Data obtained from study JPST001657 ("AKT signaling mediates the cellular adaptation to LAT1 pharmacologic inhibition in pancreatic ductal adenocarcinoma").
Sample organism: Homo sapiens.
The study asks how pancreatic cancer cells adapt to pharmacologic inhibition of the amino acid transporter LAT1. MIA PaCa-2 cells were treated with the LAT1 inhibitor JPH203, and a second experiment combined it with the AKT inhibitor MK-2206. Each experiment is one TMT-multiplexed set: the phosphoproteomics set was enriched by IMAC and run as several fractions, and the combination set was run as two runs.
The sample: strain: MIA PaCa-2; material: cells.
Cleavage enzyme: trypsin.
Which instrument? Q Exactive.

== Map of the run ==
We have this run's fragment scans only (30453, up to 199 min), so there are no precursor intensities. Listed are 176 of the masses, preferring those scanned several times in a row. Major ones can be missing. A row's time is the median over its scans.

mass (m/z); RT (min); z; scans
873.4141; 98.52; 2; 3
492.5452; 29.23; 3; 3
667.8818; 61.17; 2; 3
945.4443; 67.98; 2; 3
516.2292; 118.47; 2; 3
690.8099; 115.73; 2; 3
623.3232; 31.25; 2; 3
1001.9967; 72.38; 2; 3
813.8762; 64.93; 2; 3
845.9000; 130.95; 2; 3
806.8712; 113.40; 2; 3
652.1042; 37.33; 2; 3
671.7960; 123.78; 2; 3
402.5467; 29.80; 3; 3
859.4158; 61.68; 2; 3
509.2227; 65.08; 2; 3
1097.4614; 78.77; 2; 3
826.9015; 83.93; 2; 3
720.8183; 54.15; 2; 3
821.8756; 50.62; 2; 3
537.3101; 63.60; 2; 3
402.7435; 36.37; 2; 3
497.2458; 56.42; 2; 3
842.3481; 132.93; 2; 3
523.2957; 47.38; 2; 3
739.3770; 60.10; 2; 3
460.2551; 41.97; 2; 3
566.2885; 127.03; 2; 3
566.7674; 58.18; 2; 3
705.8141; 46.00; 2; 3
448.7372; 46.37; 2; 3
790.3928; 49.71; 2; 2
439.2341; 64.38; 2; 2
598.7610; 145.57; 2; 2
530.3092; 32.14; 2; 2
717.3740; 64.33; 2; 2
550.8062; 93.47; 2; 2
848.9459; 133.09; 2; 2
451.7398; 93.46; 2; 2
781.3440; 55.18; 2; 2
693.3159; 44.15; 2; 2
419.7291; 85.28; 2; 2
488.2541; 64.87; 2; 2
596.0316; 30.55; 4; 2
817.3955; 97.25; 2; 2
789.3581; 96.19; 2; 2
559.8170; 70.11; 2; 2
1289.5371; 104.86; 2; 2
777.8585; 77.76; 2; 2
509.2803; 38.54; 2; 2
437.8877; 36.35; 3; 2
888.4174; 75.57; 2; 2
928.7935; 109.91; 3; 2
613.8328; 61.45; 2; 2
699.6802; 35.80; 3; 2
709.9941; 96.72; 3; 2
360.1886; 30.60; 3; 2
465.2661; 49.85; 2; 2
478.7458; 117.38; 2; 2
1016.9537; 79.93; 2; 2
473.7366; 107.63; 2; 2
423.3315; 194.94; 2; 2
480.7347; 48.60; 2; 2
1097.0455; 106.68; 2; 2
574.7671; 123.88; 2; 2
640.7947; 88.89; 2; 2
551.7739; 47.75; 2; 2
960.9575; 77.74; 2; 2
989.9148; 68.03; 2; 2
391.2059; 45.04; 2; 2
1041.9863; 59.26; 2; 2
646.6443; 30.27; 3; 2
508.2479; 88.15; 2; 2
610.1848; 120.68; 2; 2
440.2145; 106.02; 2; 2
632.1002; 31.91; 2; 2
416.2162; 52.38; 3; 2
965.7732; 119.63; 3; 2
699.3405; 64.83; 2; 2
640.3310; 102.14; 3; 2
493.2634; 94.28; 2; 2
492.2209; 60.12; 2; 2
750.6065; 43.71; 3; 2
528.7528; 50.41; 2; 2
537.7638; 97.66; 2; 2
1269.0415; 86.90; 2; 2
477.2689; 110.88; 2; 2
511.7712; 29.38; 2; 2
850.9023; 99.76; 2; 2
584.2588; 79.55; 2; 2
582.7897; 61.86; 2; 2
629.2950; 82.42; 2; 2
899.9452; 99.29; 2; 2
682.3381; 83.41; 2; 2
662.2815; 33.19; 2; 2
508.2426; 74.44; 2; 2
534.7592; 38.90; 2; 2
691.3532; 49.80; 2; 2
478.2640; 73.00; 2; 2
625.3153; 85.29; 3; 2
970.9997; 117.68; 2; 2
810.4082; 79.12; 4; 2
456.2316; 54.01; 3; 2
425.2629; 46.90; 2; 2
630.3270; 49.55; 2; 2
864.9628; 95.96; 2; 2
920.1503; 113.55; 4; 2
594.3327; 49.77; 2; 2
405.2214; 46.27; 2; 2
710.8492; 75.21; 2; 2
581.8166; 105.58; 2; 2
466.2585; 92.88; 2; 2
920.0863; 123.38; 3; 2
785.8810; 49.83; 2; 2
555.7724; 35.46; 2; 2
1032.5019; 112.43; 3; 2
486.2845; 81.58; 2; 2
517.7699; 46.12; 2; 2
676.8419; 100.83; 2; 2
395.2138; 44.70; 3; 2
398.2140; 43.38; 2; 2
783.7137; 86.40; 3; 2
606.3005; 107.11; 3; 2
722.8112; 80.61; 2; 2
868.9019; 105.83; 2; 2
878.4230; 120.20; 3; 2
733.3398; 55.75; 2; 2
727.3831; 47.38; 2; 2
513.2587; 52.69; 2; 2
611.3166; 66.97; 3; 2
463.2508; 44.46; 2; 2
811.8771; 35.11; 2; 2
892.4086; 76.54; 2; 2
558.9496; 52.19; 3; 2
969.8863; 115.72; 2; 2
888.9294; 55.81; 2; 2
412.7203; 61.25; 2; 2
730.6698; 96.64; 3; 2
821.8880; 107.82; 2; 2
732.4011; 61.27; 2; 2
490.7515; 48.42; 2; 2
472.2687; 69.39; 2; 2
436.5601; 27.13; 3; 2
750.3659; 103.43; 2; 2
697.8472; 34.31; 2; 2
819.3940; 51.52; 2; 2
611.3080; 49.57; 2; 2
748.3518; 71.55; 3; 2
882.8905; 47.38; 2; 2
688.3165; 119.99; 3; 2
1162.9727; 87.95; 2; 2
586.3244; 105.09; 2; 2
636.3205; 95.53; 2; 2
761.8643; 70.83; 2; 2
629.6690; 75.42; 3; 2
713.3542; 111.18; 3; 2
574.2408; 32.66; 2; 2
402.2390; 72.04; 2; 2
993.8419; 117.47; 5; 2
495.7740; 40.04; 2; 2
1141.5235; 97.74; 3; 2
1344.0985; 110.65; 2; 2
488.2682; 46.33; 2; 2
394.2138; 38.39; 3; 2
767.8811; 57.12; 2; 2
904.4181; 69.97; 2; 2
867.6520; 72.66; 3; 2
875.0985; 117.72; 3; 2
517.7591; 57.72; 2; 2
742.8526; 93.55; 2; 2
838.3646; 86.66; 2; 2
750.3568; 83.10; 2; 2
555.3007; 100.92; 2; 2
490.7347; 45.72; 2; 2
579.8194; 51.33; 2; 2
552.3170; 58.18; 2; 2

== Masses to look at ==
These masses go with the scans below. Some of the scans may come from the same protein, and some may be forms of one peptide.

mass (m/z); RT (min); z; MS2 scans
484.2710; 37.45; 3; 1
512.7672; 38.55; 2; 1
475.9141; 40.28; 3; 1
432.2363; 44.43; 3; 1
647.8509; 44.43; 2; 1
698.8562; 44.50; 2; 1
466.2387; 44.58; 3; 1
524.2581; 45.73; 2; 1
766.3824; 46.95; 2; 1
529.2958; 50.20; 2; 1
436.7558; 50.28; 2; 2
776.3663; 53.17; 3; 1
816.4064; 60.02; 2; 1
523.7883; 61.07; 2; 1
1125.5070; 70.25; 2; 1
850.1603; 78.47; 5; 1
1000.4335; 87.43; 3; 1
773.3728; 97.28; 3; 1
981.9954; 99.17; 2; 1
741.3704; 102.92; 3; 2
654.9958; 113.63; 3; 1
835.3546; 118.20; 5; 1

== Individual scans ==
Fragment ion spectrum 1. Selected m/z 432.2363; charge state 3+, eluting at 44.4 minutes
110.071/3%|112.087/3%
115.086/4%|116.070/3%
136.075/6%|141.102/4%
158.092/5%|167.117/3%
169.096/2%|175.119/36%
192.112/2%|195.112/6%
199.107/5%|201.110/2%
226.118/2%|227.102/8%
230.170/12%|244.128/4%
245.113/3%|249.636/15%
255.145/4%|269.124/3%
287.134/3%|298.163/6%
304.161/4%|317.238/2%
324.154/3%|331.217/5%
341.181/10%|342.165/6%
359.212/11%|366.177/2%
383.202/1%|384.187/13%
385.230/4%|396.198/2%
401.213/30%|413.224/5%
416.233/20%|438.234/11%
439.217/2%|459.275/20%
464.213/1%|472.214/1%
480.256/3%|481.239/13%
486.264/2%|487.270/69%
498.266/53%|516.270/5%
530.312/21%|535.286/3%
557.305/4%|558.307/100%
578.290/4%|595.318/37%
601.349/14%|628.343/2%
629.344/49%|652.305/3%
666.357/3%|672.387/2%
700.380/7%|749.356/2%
Best hit: (+229.16)-EGAAAAPPPER, probability 99%
Protein: Endoplasmic reticulum metallopeptidase 1 (ERMP1, Q7Z2K6)
Explained peaks: 112.087 -> imm(R-NH3); 141.102 -> int AP-CO; 158.092 -> y1-NH3; 167.117 -> int PP-CO; 169.096 -> int AP; 175.119 -> y1; 195.112 -> int PP; 199.107 -> int PE-CO; 201.110 -> y3++; 227.102 -> int PE; 230.170 -> cleaved tag; 249.636 -> y4++; 287.134 -> y2-NH3; 298.163 -> y5++; 304.161 -> y2; 324.154 -> int PPE; 331.217 -> a1; 359.212 -> b1; 383.202 -> y3-H2O; 384.187 -> y3-NH3; 401.213 -> y3; 416.233 -> b2; 459.275 -> a3; 480.256 -> y4-H2O; 481.239 -> y4-NH3; 487.270 -> b3; 498.266 -> y4; 530.312 -> a4; 558.307 -> b4; 578.290 -> y5-NH3; 595.318 -> y5; 601.349 -> a5; 629.344 -> b5; 666.357 -> y6; 672.387 -> a6; 700.380 -> b6

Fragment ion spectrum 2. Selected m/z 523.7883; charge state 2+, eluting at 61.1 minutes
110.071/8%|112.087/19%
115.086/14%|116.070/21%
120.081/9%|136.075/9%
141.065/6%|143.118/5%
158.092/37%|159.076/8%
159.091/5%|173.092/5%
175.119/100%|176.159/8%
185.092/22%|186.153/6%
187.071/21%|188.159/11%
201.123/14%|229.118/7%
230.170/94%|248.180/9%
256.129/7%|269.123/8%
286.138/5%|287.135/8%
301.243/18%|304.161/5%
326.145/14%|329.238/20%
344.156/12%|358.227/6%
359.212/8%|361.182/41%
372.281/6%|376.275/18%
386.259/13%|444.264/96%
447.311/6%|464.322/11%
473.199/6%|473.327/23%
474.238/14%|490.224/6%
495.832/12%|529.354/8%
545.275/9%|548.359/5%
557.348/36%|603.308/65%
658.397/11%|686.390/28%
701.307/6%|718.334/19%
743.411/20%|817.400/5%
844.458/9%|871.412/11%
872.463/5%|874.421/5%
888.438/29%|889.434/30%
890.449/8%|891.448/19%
Best hit: (+229.16)-VDLEGER, probability 99%
Protein: Ras-related protein Rap-2b (RAP2B, P61225)
Explained peaks: 112.087 -> imm(R-NH3); 158.092 -> y1-NH3; 159.076 -> int EG-CO; 175.119 -> y1; 187.071 -> int EG; 201.123 -> int DL-CO; 229.118 -> int DL; 230.170 -> cleaved tag; 287.135 -> y2-NH3; 301.243 -> a1; 304.161 -> y2; 329.238 -> b1; 344.156 -> y3-NH3; 361.182 -> y3; 444.264 -> b2; 473.199 -> y4-NH3; 490.224 -> y4; 529.354 -> a3; 557.348 -> b3; 603.308 -> y5; 658.397 -> a4; 686.390 -> b4; 701.307 -> y6-NH3; 718.334 -> y6; 743.411 -> b5

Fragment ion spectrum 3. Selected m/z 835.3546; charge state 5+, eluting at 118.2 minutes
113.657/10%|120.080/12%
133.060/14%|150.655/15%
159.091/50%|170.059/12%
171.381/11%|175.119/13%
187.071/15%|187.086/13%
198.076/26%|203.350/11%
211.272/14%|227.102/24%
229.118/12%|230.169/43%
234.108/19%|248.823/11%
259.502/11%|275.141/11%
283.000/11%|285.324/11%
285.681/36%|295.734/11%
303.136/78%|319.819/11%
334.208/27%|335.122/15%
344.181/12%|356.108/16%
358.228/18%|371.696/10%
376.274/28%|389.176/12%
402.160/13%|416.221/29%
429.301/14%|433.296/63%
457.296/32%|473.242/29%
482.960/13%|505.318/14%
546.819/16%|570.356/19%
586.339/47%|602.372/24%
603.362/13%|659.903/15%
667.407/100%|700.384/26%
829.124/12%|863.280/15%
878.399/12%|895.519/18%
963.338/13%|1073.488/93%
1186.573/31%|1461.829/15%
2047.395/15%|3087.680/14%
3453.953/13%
Best hit: (+229.16)-GAVENEEDLPELS(+79.97)DS(+79.97)GDEAAWEDEDDADLPHGK(+229.16), probability 90%
Protein: Protein arginine N-methyltransferase 3 (PRMT3, O60678)
Explained peaks: 159.091 -> imm(W); 187.071 -> int DA; 227.102 -> int PE; 229.118 -> int VE; 230.169 -> cleaved tag; 285.681 -> y3++; 334.208 -> y4++; 358.228 -> b2; 376.274 -> y1; 429.301 -> a3; 433.296 -> y2; 457.296 -> b3; 570.356 -> y3; 586.339 -> b4; 667.407 -> y4; 700.384 -> b5; 878.399 -> y13++; 895.519 -> y6; 1073.488 -> b8; 1186.573 -> b9

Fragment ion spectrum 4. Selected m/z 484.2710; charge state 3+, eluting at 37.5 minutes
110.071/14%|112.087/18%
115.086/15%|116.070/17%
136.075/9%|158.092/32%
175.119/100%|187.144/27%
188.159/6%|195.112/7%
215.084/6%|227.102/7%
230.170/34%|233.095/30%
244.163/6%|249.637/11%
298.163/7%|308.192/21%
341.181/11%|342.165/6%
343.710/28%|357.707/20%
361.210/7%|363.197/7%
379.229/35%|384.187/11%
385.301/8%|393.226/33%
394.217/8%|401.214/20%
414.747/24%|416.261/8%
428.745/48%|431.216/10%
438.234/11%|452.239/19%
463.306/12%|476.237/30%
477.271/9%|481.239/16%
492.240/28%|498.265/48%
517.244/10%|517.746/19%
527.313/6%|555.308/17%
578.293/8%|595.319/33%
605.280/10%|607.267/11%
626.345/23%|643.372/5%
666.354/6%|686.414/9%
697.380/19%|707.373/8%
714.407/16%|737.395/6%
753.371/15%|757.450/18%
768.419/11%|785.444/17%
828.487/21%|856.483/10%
Compared with scan 1, the neutral mass is about 156.10 Da heavier. The peaks in common include that scan's y1, y3, y4, y4++, y5, y5++ and y6. Shifted by that mass: that scan's b3 to 643.372 (b4 here), b4 to 714.407 (b5 here), b5 to 785.444 (b6 here), b6 to 856.483 (b7 here).
Best hit: (+229.16)-REGAAAAPPPER, probability 99%
Protein: Endoplasmic reticulum metallopeptidase 1 (ERMP1, Q7Z2K6)
Explained peaks: 112.087 -> imm(R-NH3); 158.092 -> y1-NH3; 175.119 -> y1; 195.112 -> int PP; 227.102 -> int PE; 230.170 -> cleaved tag; 249.637 -> y4++; 298.163 -> y5++; 357.707 -> b5++; 384.187 -> y3-NH3; 393.226 -> b6++; 401.214 -> y3; 428.745 -> b7++; 477.271 -> b8++; 481.239 -> y4-NH3; 498.265 -> y4; 555.308 -> b3-NH3; 578.293 -> y5-NH3; 595.319 -> y5; 626.345 -> b4-NH3; 643.372 -> b4; 666.354 -> y6; 686.414 -> a5; 697.380 -> b5-NH3; 714.407 -> b5; 737.395 -> y7; 757.450 -> a6; 768.419 -> b6-NH3; 785.444 -> b6; 828.487 -> a7; 856.483 -> b7

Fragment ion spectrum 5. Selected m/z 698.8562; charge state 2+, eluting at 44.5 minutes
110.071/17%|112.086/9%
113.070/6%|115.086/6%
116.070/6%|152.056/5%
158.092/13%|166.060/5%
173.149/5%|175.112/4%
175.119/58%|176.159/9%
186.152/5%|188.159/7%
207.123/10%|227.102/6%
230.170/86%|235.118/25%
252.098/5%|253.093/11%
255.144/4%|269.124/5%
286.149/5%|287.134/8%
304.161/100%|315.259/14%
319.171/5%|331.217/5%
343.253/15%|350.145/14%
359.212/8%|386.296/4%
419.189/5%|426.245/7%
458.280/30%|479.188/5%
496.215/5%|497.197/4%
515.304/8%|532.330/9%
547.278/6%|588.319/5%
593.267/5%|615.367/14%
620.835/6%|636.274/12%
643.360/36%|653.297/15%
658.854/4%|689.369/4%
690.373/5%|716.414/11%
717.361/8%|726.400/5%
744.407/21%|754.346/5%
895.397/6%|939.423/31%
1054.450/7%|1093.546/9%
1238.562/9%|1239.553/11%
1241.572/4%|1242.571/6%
Best hit: (+229.16)-LDGQTPHDER, probability 99%
Protein: SWI/SNF-related matrix-associated actin-dependent regulator of chromatin subfamily A member 5 (SMARCA5, O60264)
Explained peaks: 110.071 -> imm(H); 112.086 -> imm(R-NH3); 158.092 -> y1-NH3; 175.119 -> y1; 207.123 -> int PH-CO; 230.170 -> cleaved tag; 235.118 -> int PH; 253.093 -> int HD; 286.149 -> y2-H2O; 287.134 -> y2-NH3; 304.161 -> y2; 315.259 -> a1; 343.253 -> b1; 350.145 -> int PHD; 419.189 -> y3; 458.280 -> b2; 479.188 -> int PHDE; 515.304 -> b3; 547.278 -> b8++; 615.367 -> a4; 636.274 -> y5-NH3; 643.360 -> b4; 653.297 -> y5; 716.414 -> a5; 726.400 -> b5-H2O; 744.407 -> b5; 754.346 -> y6; 939.423 -> y8; 1054.450 -> y9; 1093.546 -> b8

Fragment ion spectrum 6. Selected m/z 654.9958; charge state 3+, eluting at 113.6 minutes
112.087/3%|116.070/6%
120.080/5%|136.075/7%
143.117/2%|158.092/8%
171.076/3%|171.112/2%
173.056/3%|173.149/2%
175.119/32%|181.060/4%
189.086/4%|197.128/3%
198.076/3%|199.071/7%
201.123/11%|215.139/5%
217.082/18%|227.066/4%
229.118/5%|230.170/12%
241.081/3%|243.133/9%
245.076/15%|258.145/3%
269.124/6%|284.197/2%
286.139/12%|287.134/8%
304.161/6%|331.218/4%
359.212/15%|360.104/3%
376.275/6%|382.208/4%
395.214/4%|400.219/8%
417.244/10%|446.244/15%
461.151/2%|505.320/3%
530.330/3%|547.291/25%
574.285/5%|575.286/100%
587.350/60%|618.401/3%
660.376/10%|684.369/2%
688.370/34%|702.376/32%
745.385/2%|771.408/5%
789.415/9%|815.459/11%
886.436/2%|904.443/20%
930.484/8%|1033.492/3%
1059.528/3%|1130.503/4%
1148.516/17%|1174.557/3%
Best hit: (+229.16)-ESEITDEDIDGILER, probability 99%
Protein: SWI/SNF-related matrix-associated actin-dependent regulator of chromatin subfamily A member 5 (SMARCA5, O60264)
Explained peaks: 112.087 -> imm(R-NH3); 143.117 -> int GI-CO; 158.092 -> y1-NH3; 171.112 -> int GI; 173.056 -> int DG; 175.119 -> y1; 189.086 -> int SE-CO; 197.128 -> int IT-H2O; 199.071 -> int SE-H2O; 201.123 -> int DI-CO; 215.139 -> int IT; 217.082 -> int SE; 227.066 -> int DE-H2O; 229.118 -> int DI; 230.170 -> cleaved tag; 243.133 -> int EI; 245.076 -> int DE; 284.197 -> int GIL; 286.139 -> int IDG; 287.134 -> y2-NH3; 304.161 -> y2; 331.218 -> a1; 359.212 -> b1; 360.104 -> int DED; 400.219 -> y3-NH3; 417.244 -> y3; 446.244 -> b2; 461.151 -> int TDED; 530.330 -> y4; 547.291 -> a3; 575.286 -> b3; 587.350 -> y5; 660.376 -> a4; 684.369 -> y6-H2O; 688.370 -> b4; 702.376 -> y6; 771.408 -> b5-H2O; 789.415 -> b5; 815.459 -> y7; 886.436 -> b6-H2O; 904.443 -> b6; 930.484 -> y8; 1033.492 -> b7; 1059.528 -> y9; 1130.503 -> b8-H2O; 1148.516 -> b8; 1174.557 -> y10

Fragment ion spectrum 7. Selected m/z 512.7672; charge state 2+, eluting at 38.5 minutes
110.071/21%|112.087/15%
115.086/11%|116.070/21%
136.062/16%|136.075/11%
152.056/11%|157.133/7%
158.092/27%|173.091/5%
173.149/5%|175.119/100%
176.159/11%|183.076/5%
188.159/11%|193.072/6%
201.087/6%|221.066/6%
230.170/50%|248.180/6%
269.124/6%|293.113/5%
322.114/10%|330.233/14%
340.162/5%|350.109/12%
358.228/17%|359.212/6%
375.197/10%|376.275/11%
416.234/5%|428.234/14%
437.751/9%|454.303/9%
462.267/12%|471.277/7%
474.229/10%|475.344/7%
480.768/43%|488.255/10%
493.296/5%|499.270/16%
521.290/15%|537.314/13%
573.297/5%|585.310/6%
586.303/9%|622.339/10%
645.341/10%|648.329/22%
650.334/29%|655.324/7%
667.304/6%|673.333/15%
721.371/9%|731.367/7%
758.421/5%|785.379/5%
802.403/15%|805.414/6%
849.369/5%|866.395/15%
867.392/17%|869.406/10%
Best hit: (+229.16)-M(+15.99)GESSLR, probability 45%
Protein: SWI/SNF-related matrix-associated actin-dependent regulator of chromatin subfamily A member 5 (SMARCA5, O60264) (or a close relative), if the peptide is right
Explained peaks: 112.087 -> imm(R-NH3); 158.092 -> y1-NH3; 175.119 -> y1; 230.170 -> cleaved tag; 462.267 -> y4; 480.768 -> parent-CH4SO++; 499.270 -> b3-CH4SO; 573.297 -> y5-H2O; 586.303 -> b4-CH4SO; 648.329 -> y6; 673.333 -> b5-CH4SO

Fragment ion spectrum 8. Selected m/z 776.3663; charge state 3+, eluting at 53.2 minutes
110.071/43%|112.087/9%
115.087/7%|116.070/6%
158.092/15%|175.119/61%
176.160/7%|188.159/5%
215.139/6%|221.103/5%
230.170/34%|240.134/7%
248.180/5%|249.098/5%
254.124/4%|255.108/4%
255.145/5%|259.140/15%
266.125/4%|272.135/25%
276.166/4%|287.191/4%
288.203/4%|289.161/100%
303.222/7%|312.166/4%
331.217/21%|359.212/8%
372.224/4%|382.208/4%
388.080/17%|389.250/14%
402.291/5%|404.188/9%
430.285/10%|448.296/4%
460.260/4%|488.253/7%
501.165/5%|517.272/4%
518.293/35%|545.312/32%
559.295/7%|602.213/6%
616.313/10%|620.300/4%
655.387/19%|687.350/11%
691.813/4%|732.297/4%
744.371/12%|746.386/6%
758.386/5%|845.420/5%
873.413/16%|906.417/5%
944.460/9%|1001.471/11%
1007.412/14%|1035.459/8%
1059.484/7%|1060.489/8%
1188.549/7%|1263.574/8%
Best hit: (+229.16)-EEAGAGEQHQDC(+57.02)EPAAAAVR at M+2, probability 98%
Protein: Ubinuclein-1 (UBN1, Q9NPG3)
Explained peaks: 110.071 -> imm(H); 112.087 -> imm(R-NH3); 158.092 -> y1-NH3; 175.119 -> y1; 230.170 -> cleaved tag; 240.134 -> int PAA; 331.217 -> a1; 359.212 -> b1; 382.208 -> int PAAAA; 460.260 -> a2; 488.253 -> b2; 559.295 -> b3; 616.313 -> b4; 655.387 -> y7; 687.350 -> b5; 744.371 -> b6; 845.420 -> a7; 873.413 -> b7; 944.460 -> y9; 1001.471 -> b8; 1059.484 -> y10; 1060.489 -> y10 13C

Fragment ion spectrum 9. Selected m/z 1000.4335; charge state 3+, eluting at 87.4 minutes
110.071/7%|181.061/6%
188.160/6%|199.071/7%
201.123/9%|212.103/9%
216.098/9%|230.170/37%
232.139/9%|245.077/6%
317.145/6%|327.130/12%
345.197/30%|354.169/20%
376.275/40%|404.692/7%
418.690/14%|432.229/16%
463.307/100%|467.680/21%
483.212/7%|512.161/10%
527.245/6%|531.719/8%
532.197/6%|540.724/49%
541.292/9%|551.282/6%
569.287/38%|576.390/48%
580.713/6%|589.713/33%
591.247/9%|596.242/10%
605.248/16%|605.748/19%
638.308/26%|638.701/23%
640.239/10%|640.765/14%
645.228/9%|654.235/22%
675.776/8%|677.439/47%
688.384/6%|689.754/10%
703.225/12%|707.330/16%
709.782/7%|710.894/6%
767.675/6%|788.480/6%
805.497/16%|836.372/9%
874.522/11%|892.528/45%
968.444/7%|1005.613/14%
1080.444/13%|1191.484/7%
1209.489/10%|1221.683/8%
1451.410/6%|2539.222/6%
Best hit: (+229.16)-DSHS(+79.97)S(+79.97)EEDEASSQTDLSQTISK(+229.16), probability 99%
Protein: Torsin-1A-interacting protein 1 (TOR1AIP1, Q5JTV8)
Explained peaks: 110.071 -> imm(H); 201.123 -> int LS; 216.098 -> int SQ; 230.170 -> cleaved tag; 245.077 -> int ED; 317.145 -> int SQT; 345.197 -> b1; 376.275 -> y1; 432.229 -> b2; 463.307 -> y2; 467.680 -> b6-H3PO4++; 532.197 -> b7-H3PO4++; 541.292 -> a3; 551.282 -> b3-H2O; 569.287 -> b3; 576.390 -> y3; 589.713 -> b8-H3PO4++; 638.308 -> b4-H3PO4; 638.701 -> b8++; 654.235 -> b9-H3PO4++; 677.439 -> y4; 689.754 -> b10-H3PO4++; 703.225 -> b9++; 805.497 -> y5; 874.522 -> y6-H2O; 892.528 -> y6; 1005.613 -> y7; 1221.683 -> y9

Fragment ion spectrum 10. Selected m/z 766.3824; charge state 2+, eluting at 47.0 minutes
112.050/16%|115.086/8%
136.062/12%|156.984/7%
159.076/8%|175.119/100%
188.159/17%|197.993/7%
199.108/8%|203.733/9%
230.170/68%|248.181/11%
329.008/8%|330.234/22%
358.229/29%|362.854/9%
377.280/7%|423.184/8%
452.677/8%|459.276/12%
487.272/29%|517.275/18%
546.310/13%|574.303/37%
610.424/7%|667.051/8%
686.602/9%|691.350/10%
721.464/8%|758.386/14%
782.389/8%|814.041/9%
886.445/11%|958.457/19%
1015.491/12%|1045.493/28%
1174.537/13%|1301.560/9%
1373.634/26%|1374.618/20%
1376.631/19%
Best hit: (+229.16)-QESPSQENIDR, probability 99%
Protein: NEDD8 ultimate buster 1 (NUB1, Q9Y5A7)
Explained peaks: 175.119 -> y1; 230.170 -> cleaved tag; 330.234 -> a1; 358.229 -> b1; 459.276 -> a2; 487.272 -> b2; 517.275 -> y4; 546.310 -> a3; 574.303 -> b3; 758.386 -> b5; 886.445 -> b6; 958.457 -> y8; 1015.491 -> b7; 1045.493 -> y9; 1174.537 -> y10

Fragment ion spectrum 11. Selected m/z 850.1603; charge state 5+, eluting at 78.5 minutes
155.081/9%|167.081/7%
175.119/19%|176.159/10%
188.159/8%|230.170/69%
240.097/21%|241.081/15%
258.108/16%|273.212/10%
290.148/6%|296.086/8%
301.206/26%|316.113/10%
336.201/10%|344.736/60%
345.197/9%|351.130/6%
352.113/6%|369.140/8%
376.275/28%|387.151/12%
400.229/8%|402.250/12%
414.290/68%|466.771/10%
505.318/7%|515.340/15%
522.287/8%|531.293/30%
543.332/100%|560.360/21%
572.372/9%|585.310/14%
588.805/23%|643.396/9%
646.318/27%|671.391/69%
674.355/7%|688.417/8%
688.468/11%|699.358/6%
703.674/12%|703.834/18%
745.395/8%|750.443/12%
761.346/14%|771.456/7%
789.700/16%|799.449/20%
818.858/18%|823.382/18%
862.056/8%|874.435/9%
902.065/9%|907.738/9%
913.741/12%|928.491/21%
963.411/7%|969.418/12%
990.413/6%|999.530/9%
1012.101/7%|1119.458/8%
Best hit: (+229.16)-ALEQQEAES(+79.97)DS(+79.97)SDTEEK(+229.16)DDDDDDEEDVGK(+229.16)R, probability 25%; alternatively (+229.16)-ALEQQEAES(+79.97)DSS(+79.97)DTEEK(+229.16)DDDDDDEEDVGK(+229.16)R, probability 25%; alternatively (+229.16)-ALEQQEAESDS(+79.97)S(+79.97)DTEEK(+229.16)DDDDDDEEDVGK(+229.16)R, probability 15%; alternatively (+229.16)-ALEQQEAES(+79.97)DSSDT(+79.97)EEK(+229.16)DDDDDDEEDVGK(+229.16)R, probability 15%
The site of the modification is ambiguous.
Protein: Protein MAK16 homolog (MAK16, Q9BXY0), if the peptide is right
Explained peaks for the leading candidate: 175.119 -> y1; 230.170 -> cleaved tag; 240.097 -> int EQ-H2O; 258.108 -> int EQ; 273.212 -> a1; 301.206 -> b1; 344.736 -> y4++; 402.250 -> y5++; 414.290 -> b2; 466.771 -> y6++; 515.340 -> a3; 522.287 -> y7-H2O++; 531.293 -> y7++; 543.332 -> b3; 572.372 -> y3-NH3; 588.805 -> y8++; 643.396 -> a4; 646.318 -> y9++; 671.391 -> b4; 688.468 -> y4; 703.674 -> y14+++; 703.834 -> y10++; 761.346 -> y11++; 771.456 -> a5; 789.700 -> y16+++; 799.449 -> b5; 818.858 -> y12++; 823.382 -> y17+++; 928.491 -> b6; 999.530 -> b7

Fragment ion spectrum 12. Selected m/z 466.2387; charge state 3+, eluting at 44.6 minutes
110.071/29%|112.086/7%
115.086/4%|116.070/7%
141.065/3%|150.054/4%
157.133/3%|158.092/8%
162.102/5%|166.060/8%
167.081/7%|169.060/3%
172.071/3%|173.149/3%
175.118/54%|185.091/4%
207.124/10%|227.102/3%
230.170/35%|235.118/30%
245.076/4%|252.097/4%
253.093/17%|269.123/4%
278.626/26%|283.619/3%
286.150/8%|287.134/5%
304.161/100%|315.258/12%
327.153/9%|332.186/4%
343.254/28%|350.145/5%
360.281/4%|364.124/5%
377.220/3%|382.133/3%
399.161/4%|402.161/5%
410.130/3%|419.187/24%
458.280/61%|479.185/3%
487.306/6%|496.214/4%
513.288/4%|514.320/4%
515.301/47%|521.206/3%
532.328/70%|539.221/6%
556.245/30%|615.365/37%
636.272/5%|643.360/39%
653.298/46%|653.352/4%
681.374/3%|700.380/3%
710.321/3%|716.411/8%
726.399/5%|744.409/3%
The same neutral mass as scan 5, in a different charge state and at about the same time. The peaks in common include scan 5's b2, b3, b4, b5, y1, y2, y3 and y5.
Best hit: (+229.16)-LDGQTPHDER, probability 99%
Protein: SWI/SNF-related matrix-associated actin-dependent regulator of chromatin subfamily A member 5 (SMARCA5, O60264)
Explained peaks: 110.071 -> imm(H); 112.086 -> imm(R-NH3); 158.092 -> y1-NH3; 175.118 -> y1; 207.124 -> int PH-CO; 230.170 -> cleaved tag; 235.118 -> int PH; 245.076 -> int DE; 253.093 -> int HD; 278.626 -> y4++; 286.150 -> y2-H2O; 287.134 -> y2-NH3; 304.161 -> y2; 315.258 -> a1; 327.153 -> y5++; 343.254 -> b1; 350.145 -> int PHD; 364.124 -> int HDE-H2O; 382.133 -> int HDE; 402.161 -> y3-NH3; 419.187 -> y3; 458.280 -> b2; 479.185 -> int PHDE; 487.306 -> a3; 515.301 -> b3; 539.221 -> y4-NH3; 556.245 -> y4; 615.365 -> a4; 636.272 -> y5-NH3; 643.360 -> b4; 653.298 -> y5; 716.411 -> a5; 726.399 -> b5-H2O; 744.409 -> b5

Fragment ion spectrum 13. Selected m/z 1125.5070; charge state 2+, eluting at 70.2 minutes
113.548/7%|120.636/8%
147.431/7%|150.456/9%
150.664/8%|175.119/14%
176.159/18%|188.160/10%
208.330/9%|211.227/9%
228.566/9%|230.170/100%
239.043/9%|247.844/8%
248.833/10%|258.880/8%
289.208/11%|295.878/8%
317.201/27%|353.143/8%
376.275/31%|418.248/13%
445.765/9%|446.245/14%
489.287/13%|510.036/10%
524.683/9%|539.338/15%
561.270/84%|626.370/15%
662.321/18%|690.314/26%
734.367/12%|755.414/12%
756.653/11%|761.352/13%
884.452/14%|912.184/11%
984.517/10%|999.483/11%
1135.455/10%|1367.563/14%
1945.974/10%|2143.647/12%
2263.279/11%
Best hit: (+229.16)-SEDEAGC(+57.02)SSVDEESYK(+229.16), probability 99%
Protein: Arginine/serine-rich coiled-coil protein 2 (RSRC2, Q7L4I2)
Explained peaks: 230.170 -> cleaved tag; 289.208 -> a1; 317.201 -> b1; 376.275 -> y1; 418.248 -> a2; 446.245 -> b2; 539.338 -> y2; 561.270 -> b3; 626.370 -> y3; 662.321 -> a4; 690.314 -> b4; 755.414 -> y4; 761.352 -> b5; 884.452 -> y5; 999.483 -> y6

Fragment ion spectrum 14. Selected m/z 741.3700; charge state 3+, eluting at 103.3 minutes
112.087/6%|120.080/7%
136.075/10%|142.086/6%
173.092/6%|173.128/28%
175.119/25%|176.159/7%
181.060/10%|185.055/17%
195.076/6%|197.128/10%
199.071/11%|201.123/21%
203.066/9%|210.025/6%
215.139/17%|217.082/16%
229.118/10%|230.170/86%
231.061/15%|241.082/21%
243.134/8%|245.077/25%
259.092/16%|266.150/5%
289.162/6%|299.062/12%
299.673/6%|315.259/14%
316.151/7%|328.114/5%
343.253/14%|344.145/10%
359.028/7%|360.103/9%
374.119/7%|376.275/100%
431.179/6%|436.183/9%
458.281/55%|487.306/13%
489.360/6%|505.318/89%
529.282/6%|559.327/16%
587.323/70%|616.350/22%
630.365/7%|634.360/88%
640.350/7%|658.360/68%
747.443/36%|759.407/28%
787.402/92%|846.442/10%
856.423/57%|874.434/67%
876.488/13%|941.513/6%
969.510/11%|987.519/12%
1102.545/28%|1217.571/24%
Best hit: (+229.16)-IDEAESLN(+0.98)DEELEEK(+229.16), probability 98%
Protein: SWI/SNF-related matrix-associated actin-dependent regulator of chromatin subfamily A member 5 (SMARCA5, O60264)
Explained peaks: 173.128 -> int SL-CO; 199.071 -> int ES-H2O; 201.123 -> int SL; 203.066 -> int N(+0.98)D-CO; 215.139 -> int EL-CO; 217.082 -> int ES; 229.118 -> int LN(+0.98); 230.170 -> cleaved tag; 231.061 -> int N(+0.98)D; 241.082 -> int EE-H2O; 243.134 -> int EL; 245.077 -> int DE; 259.092 -> int EE; 315.259 -> a1; 316.151 -> int SLN(+0.98); 343.253 -> b1; 344.145 -> int LN(+0.98)D; 360.103 -> int N(+0.98)DE; 374.119 -> int DEE; 376.275 -> y1; 431.179 -> int SLN(+0.98)D; 458.281 -> b2; 487.306 -> y2-H2O; 505.318 -> y2; 559.327 -> a3; 587.323 -> b3; 616.350 -> y3-H2O; 630.365 -> a4; 634.360 -> y3; 640.350 -> b4-H2O; 658.360 -> b4; 747.443 -> y4; 759.407 -> a5; 787.402 -> b5; 846.442 -> a6; 856.423 -> b6-H2O; 874.434 -> b6; 876.488 -> y5; 969.510 -> b7-H2O; 987.519 -> b7; 1102.545 -> b8; 1217.571 -> b9

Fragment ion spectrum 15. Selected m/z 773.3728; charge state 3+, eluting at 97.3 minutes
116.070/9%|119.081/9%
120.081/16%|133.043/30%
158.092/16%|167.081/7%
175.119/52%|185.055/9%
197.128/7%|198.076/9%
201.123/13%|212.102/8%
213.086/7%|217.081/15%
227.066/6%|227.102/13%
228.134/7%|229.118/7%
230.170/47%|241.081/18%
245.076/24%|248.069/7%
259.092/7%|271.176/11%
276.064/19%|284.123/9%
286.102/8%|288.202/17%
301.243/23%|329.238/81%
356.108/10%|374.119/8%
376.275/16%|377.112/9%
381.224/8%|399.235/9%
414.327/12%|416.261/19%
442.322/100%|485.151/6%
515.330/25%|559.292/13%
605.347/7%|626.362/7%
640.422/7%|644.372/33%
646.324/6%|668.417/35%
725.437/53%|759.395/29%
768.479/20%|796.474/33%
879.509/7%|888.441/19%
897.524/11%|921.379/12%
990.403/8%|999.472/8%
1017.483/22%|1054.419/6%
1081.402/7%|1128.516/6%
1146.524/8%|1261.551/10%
Best hit: (+229.16)-VLPEGATC(+57.02)DEEEDEVQLR, probability 99%
Protein: Histone-lysine N-methyltransferase 2B (KMT2B, Q9UMN6)
Explained peaks: 133.043 -> imm(C(cam)); 158.092 -> y1-NH3; 175.119 -> y1; 201.123 -> int EV-CO; 217.081 -> int DE-CO; 227.066 -> int DE-H2O; 227.102 -> int PE; 228.134 -> int VQ; 229.118 -> int EV; 230.170 -> cleaved tag; 241.081 -> int EE-H2O; 245.076 -> int DE; 248.069 -> int C(+57.02)D-CO; 259.092 -> int EE; 271.176 -> y2-NH3; 276.064 -> int C(+57.02)D; 284.123 -> int PEG; 288.202 -> y2; 301.243 -> a1; 329.238 -> b1; 356.108 -> int DEE-H2O; 374.119 -> int DEE; 377.112 -> int TC(+57.02)D; 399.235 -> y3-NH3; 414.327 -> a2; 416.261 -> y3; 442.322 -> b2; 515.330 -> y4; 626.362 -> y5-H2O; 640.422 -> a4; 644.372 -> y5; 668.417 -> b4; 725.437 -> b5; 759.395 -> y6; 768.479 -> a6; 796.474 -> b6; 879.509 -> b7-H2O; 888.441 -> y7; 897.524 -> b7; 999.472 -> y8-H2O; 1017.483 -> y8; 1128.516 -> y9-H2O; 1146.524 -> y9; 1261.551 -> y10

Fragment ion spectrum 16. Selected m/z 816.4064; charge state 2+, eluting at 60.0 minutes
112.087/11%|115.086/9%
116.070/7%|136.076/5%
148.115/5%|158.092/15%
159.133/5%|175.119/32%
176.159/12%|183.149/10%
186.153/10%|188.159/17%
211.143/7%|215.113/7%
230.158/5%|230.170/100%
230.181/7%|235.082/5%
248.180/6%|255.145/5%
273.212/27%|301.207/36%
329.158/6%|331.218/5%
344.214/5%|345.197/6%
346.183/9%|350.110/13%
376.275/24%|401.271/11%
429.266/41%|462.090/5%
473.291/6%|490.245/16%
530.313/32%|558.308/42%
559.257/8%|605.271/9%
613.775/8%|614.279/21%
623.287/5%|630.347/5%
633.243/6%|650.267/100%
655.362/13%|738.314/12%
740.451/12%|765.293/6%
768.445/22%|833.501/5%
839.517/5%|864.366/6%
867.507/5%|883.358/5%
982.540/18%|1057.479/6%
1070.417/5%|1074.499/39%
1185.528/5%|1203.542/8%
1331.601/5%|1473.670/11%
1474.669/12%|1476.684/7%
Best hit: (+229.16)-AQEPLVDGC(+57.02)SGGGR, probability 99%
Protein: Endoplasmic reticulum metallopeptidase 1 (ERMP1, Q7Z2K6)
Explained peaks: 112.087 -> imm(R-NH3); 158.092 -> y1-NH3; 175.119 -> y1; 183.149 -> int PL-CO; 211.143 -> int PL; 215.113 -> y2-NH3; 230.170 -> cleaved tag; 273.212 -> a1; 301.207 -> b1; 329.158 -> y4-NH3; 346.183 -> y4; 401.271 -> a2; 429.266 -> b2; 530.313 -> a3; 558.308 -> b3; 633.243 -> y7-NH3; 650.267 -> y7; 655.362 -> b4; 740.451 -> a5; 765.293 -> y8; 768.445 -> b5; 839.517 -> a6; 864.366 -> y9; 867.507 -> b6; 982.540 -> b7; 1057.479 -> y11-NH3; 1074.499 -> y11; 1185.528 -> y12-H2O; 1203.542 -> y12; 1331.601 -> y13

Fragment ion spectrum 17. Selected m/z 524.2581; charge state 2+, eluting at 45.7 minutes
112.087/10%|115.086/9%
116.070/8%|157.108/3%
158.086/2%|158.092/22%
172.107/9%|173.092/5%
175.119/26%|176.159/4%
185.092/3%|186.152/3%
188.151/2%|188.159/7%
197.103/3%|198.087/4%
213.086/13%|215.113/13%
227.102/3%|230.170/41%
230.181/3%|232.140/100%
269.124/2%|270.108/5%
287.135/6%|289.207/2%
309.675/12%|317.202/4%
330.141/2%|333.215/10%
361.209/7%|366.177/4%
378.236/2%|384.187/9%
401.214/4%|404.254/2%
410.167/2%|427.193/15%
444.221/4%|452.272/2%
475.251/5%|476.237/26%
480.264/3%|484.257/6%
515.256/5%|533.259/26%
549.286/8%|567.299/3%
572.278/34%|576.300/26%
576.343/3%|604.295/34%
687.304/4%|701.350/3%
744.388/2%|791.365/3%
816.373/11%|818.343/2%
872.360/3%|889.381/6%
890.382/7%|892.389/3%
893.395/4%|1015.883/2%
Best hit: (+229.16)-MDGAPDGR, probability 99%
Protein: SWI/SNF-related matrix-associated actin-dependent regulator of chromatin subfamily A member 5 (SMARCA5, O60264)
Explained peaks: 112.087 -> imm(R-NH3); 157.108 -> y1-H2O; 158.092 -> y1-NH3; 175.119 -> y1; 185.092 -> int PD-CO; 213.086 -> int PD; 215.113 -> y2-NH3; 230.170 -> cleaved tag; 232.140 -> y2; 270.108 -> int PDG; 330.141 -> y3-NH3; 333.215 -> a1; 361.209 -> b1; 427.193 -> y4-NH3; 444.221 -> y4; 476.237 -> b2; 515.256 -> y5; 533.259 -> b3; 572.278 -> y6; 576.300 -> a4; 604.295 -> b4; 687.304 -> y7; 701.350 -> b5; 816.373 -> b6

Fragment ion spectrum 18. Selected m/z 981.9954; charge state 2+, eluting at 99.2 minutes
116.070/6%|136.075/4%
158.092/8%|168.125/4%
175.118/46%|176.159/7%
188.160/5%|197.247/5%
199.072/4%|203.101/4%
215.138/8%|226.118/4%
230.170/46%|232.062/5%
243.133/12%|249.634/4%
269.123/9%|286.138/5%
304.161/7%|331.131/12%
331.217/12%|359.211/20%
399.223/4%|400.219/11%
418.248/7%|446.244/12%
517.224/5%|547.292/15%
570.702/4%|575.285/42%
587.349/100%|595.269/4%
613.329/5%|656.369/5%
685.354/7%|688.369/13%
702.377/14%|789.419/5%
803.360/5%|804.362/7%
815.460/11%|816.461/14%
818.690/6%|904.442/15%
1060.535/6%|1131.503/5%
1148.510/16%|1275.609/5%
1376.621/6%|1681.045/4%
Same neutral mass as scan 6, at another charge, but 14 min earlier. Recurring here: scan 6's b5, b6, b8, y1, y2, y5, y6 and y7.
Best hit: (+229.16)-ESEITDEDIDGILER, probability 90%
Protein: SWI/SNF-related matrix-associated actin-dependent regulator of chromatin subfamily A member 5 (SMARCA5, O60264)
Explained peaks: 158.092 -> y1-NH3; 175.118 -> y1; 215.138 -> int IT; 230.170 -> cleaved tag; 243.133 -> int EI; 286.138 -> int IDG; 304.161 -> y2; 331.217 -> a1; 359.211 -> b1; 399.223 -> int IDGI; 400.219 -> y3-NH3; 418.248 -> a2; 446.244 -> b2; 547.292 -> a3; 575.285 -> b3; 587.349 -> y5; 685.354 -> y6-NH3; 688.369 -> b4; 702.377 -> y6; 789.419 -> b5; 815.460 -> y7; 904.442 -> b6; 1148.510 -> b8; 1275.609 -> y11; 1376.621 -> b10

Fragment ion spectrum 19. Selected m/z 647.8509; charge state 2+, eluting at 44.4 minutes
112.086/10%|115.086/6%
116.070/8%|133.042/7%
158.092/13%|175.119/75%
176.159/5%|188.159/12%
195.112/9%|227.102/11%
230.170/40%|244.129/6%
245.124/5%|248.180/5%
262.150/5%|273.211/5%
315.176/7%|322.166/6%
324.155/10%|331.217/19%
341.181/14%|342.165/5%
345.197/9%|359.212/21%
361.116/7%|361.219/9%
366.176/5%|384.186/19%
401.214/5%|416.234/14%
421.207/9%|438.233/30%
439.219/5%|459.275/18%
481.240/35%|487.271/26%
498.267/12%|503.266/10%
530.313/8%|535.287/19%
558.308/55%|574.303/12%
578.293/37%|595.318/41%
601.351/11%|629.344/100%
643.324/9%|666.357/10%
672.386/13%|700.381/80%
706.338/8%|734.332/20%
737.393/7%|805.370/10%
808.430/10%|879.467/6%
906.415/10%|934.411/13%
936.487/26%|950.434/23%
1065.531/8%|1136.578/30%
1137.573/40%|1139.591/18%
Same neutral mass as scan 1, at another charge and at about the same time. Recurring here: that scan's b4, b5, b6, y1, y3, y4, y5 and y6.
Best hit: (+229.16)-EGAAAAPPPER, probability 99%
Protein: Endoplasmic reticulum metallopeptidase 1 (ERMP1, Q7Z2K6)
Explained peaks: 112.086 -> imm(R-NH3); 158.092 -> y1-NH3; 175.119 -> y1; 195.112 -> int PP; 227.102 -> int PE; 230.170 -> cleaved tag; 324.155 -> int PPE; 331.217 -> a1; 359.212 -> b1; 384.186 -> y3-NH3; 401.214 -> y3; 416.234 -> b2; 421.207 -> int PPPE; 459.275 -> a3; 481.240 -> y4-NH3; 487.271 -> b3; 498.267 -> y4; 530.313 -> a4; 558.308 -> b4; 578.293 -> y5-NH3; 595.318 -> y5; 601.351 -> a5; 629.344 -> b5; 666.357 -> y6; 672.386 -> a6; 700.381 -> b6; 737.393 -> y7; 808.430 -> y8; 879.467 -> y9; 936.487 -> y10

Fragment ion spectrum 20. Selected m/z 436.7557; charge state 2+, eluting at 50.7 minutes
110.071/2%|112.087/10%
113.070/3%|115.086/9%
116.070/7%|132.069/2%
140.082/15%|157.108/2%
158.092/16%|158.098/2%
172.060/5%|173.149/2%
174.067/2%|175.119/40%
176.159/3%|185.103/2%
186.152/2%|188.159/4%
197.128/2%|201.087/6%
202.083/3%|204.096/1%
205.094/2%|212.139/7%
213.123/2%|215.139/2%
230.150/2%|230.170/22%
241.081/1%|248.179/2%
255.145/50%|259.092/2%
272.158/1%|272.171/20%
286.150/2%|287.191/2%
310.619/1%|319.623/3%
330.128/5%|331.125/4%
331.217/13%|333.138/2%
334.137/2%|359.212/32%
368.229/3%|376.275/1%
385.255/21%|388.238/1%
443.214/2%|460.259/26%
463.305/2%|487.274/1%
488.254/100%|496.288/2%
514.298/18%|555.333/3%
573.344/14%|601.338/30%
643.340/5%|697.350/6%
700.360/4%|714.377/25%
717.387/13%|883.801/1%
Best hit: unassigned

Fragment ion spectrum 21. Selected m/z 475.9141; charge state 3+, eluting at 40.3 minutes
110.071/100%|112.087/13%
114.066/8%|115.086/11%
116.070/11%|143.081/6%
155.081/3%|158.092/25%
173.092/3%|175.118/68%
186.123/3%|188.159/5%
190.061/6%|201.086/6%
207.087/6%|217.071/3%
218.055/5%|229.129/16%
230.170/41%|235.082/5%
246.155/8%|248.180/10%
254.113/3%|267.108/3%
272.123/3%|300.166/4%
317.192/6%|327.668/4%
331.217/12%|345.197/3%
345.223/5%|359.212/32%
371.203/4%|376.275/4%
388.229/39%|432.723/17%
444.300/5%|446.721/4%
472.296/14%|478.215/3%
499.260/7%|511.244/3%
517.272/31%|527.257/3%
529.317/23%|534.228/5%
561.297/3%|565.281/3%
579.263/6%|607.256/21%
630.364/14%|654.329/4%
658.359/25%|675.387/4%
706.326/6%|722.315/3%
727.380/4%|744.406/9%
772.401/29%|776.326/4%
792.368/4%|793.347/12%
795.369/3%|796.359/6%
Best hit: (+229.16)-EIGENHEAAAR, probability 99%
Protein: Spatacsin (SPG11, Q96JI7)
Explained peaks: 110.071 -> imm(H); 112.087 -> imm(R-NH3); 115.086 -> int AA-CO; 143.081 -> int AA; 158.092 -> y1-NH3; 173.092 -> int EA-CO; 175.118 -> y1; 201.086 -> int EA; 229.129 -> y2-NH3; 230.170 -> cleaved tag; 246.155 -> y2; 254.113 -> int EAA-H2O; 267.108 -> int HE; 272.123 -> int EAA; 300.166 -> y3-NH3; 317.192 -> y3; 327.668 -> y6++; 331.217 -> a1; 359.212 -> b1; 371.203 -> y4-NH3; 388.229 -> y4; 444.300 -> a2; 446.721 -> b6-NH3++; 472.296 -> b2; 499.260 -> y5-H2O; 511.244 -> b7-NH3++; 517.272 -> y5; 529.317 -> b3; 630.364 -> a4; 654.329 -> y6; 658.359 -> b4; 744.406 -> a5; 772.401 -> b5

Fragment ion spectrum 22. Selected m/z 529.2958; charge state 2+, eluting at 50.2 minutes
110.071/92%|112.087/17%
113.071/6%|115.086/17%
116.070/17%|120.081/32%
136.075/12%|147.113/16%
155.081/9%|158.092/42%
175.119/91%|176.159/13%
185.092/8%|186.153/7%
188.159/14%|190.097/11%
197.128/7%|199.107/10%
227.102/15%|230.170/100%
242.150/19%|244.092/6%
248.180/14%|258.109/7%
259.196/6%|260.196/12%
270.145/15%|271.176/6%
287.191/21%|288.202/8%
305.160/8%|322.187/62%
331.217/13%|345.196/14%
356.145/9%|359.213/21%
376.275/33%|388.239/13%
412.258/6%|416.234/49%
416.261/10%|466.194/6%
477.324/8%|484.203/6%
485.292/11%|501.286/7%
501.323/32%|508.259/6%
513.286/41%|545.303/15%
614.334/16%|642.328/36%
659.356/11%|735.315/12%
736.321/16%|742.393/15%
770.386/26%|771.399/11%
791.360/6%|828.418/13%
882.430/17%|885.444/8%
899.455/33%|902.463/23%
Best hit: (+229.16)-GPEEQLR, probability 99%
Protein: Protein N-terminal asparagine amidohydrolase (NTAN1, Q96AB6)
Explained peaks: 112.087 -> imm(R-NH3); 158.092 -> y1-NH3; 175.119 -> y1; 230.170 -> cleaved tag; 259.196 -> a1; 271.176 -> y2-NH3; 287.191 -> b1; 288.202 -> y2; 356.145 -> int PEE; 416.261 -> y3; 484.203 -> int PEEQ; 485.292 -> a3; 513.286 -> b3; 545.303 -> y4; 614.334 -> a4; 642.328 -> b4; 742.393 -> a5; 770.386 -> b5; 771.399 -> y6

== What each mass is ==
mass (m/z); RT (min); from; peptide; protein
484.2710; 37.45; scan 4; (+229.16)-REGAAAAPPPER; ERMP1
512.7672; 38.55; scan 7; (+229.16)-M(+15.99)GESSLR (only a guess); SMARCA5 (or a close relative), if the peptide is right
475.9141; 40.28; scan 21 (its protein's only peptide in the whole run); (+229.16)-EIGENHEAAAR; SPG11 (rests on one peptide)
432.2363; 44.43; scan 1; (+229.16)-EGAAAAPPPER; ERMP1
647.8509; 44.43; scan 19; (+229.16)-EGAAAAPPPER; ERMP1
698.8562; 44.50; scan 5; (+229.16)-LDGQTPHDER; SMARCA5
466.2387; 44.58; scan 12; (+229.16)-LDGQTPHDER; SMARCA5
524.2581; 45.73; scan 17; (+229.16)-MDGAPDGR; SMARCA5
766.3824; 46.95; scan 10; (+229.16)-QESPSQENIDR; NUB1
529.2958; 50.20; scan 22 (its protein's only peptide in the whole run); (+229.16)-GPEEQLR; NTAN1 (rests on one peptide)
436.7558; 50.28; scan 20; unassigned; -
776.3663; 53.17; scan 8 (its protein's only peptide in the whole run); (+229.16)-EEAGAGEQHQDC(+57.02)EPAAAAVR at M+2; UBN1 (rests on one peptide)
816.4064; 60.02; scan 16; (+229.16)-AQEPLVDGC(+57.02)SGGGR; ERMP1
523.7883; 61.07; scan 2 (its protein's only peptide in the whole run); (+229.16)-VDLEGER; RAP2B (rests on one peptide)
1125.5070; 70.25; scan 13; (+229.16)-SEDEAGC(+57.02)SSVDEESYK(+229.16); RSRC2
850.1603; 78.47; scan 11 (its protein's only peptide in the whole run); (+229.16)-ALEQQEAES(+79.97)DS(+79.97)SDTEEK(+229.16)DDDDDDEEDVGK(+229.16)R (only a guess); MAK16, if the peptide is right (rests on one peptide)
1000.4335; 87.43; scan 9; (+229.16)-DSHS(+79.97)S(+79.97)EEDEASSQTDLSQTISK(+229.16); TOR1AIP1
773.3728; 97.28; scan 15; (+229.16)-VLPEGATC(+57.02)DEEEDEVQLR; KMT2B
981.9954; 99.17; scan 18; (+229.16)-ESEITDEDIDGILER; SMARCA5
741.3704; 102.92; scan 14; (+229.16)-IDEAESLN(+0.98)DEELEEK(+229.16); SMARCA5
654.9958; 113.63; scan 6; (+229.16)-ESEITDEDIDGILER; SMARCA5
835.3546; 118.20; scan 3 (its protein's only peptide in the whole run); (+229.16)-GAVENEEDLPELS(+79.97)DS(+79.97)GDEAAWEDEDDADLPHGK(+229.16); PRMT3 (rests on one peptide)

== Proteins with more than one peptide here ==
- Scans 1, 4, 16 and 19: 3 peptides of Endoplasmic reticulum metallopeptidase 1 (ERMP1, Q7Z2K6). These scans cover residues 20-31 and 35-48 of its 904 residues.
- Scans 5, 6, 12, 14, 17 and 18: 4 peptides of SWI/SNF-related matrix-associated actin-dependent regulator of chromatin subfamily A member 5 (SMARCA5, O60264). These scans cover residues 529-538, 666-680, 820-834 and 1037-1044 of its 1052 residues. Scan 7 may belong here too.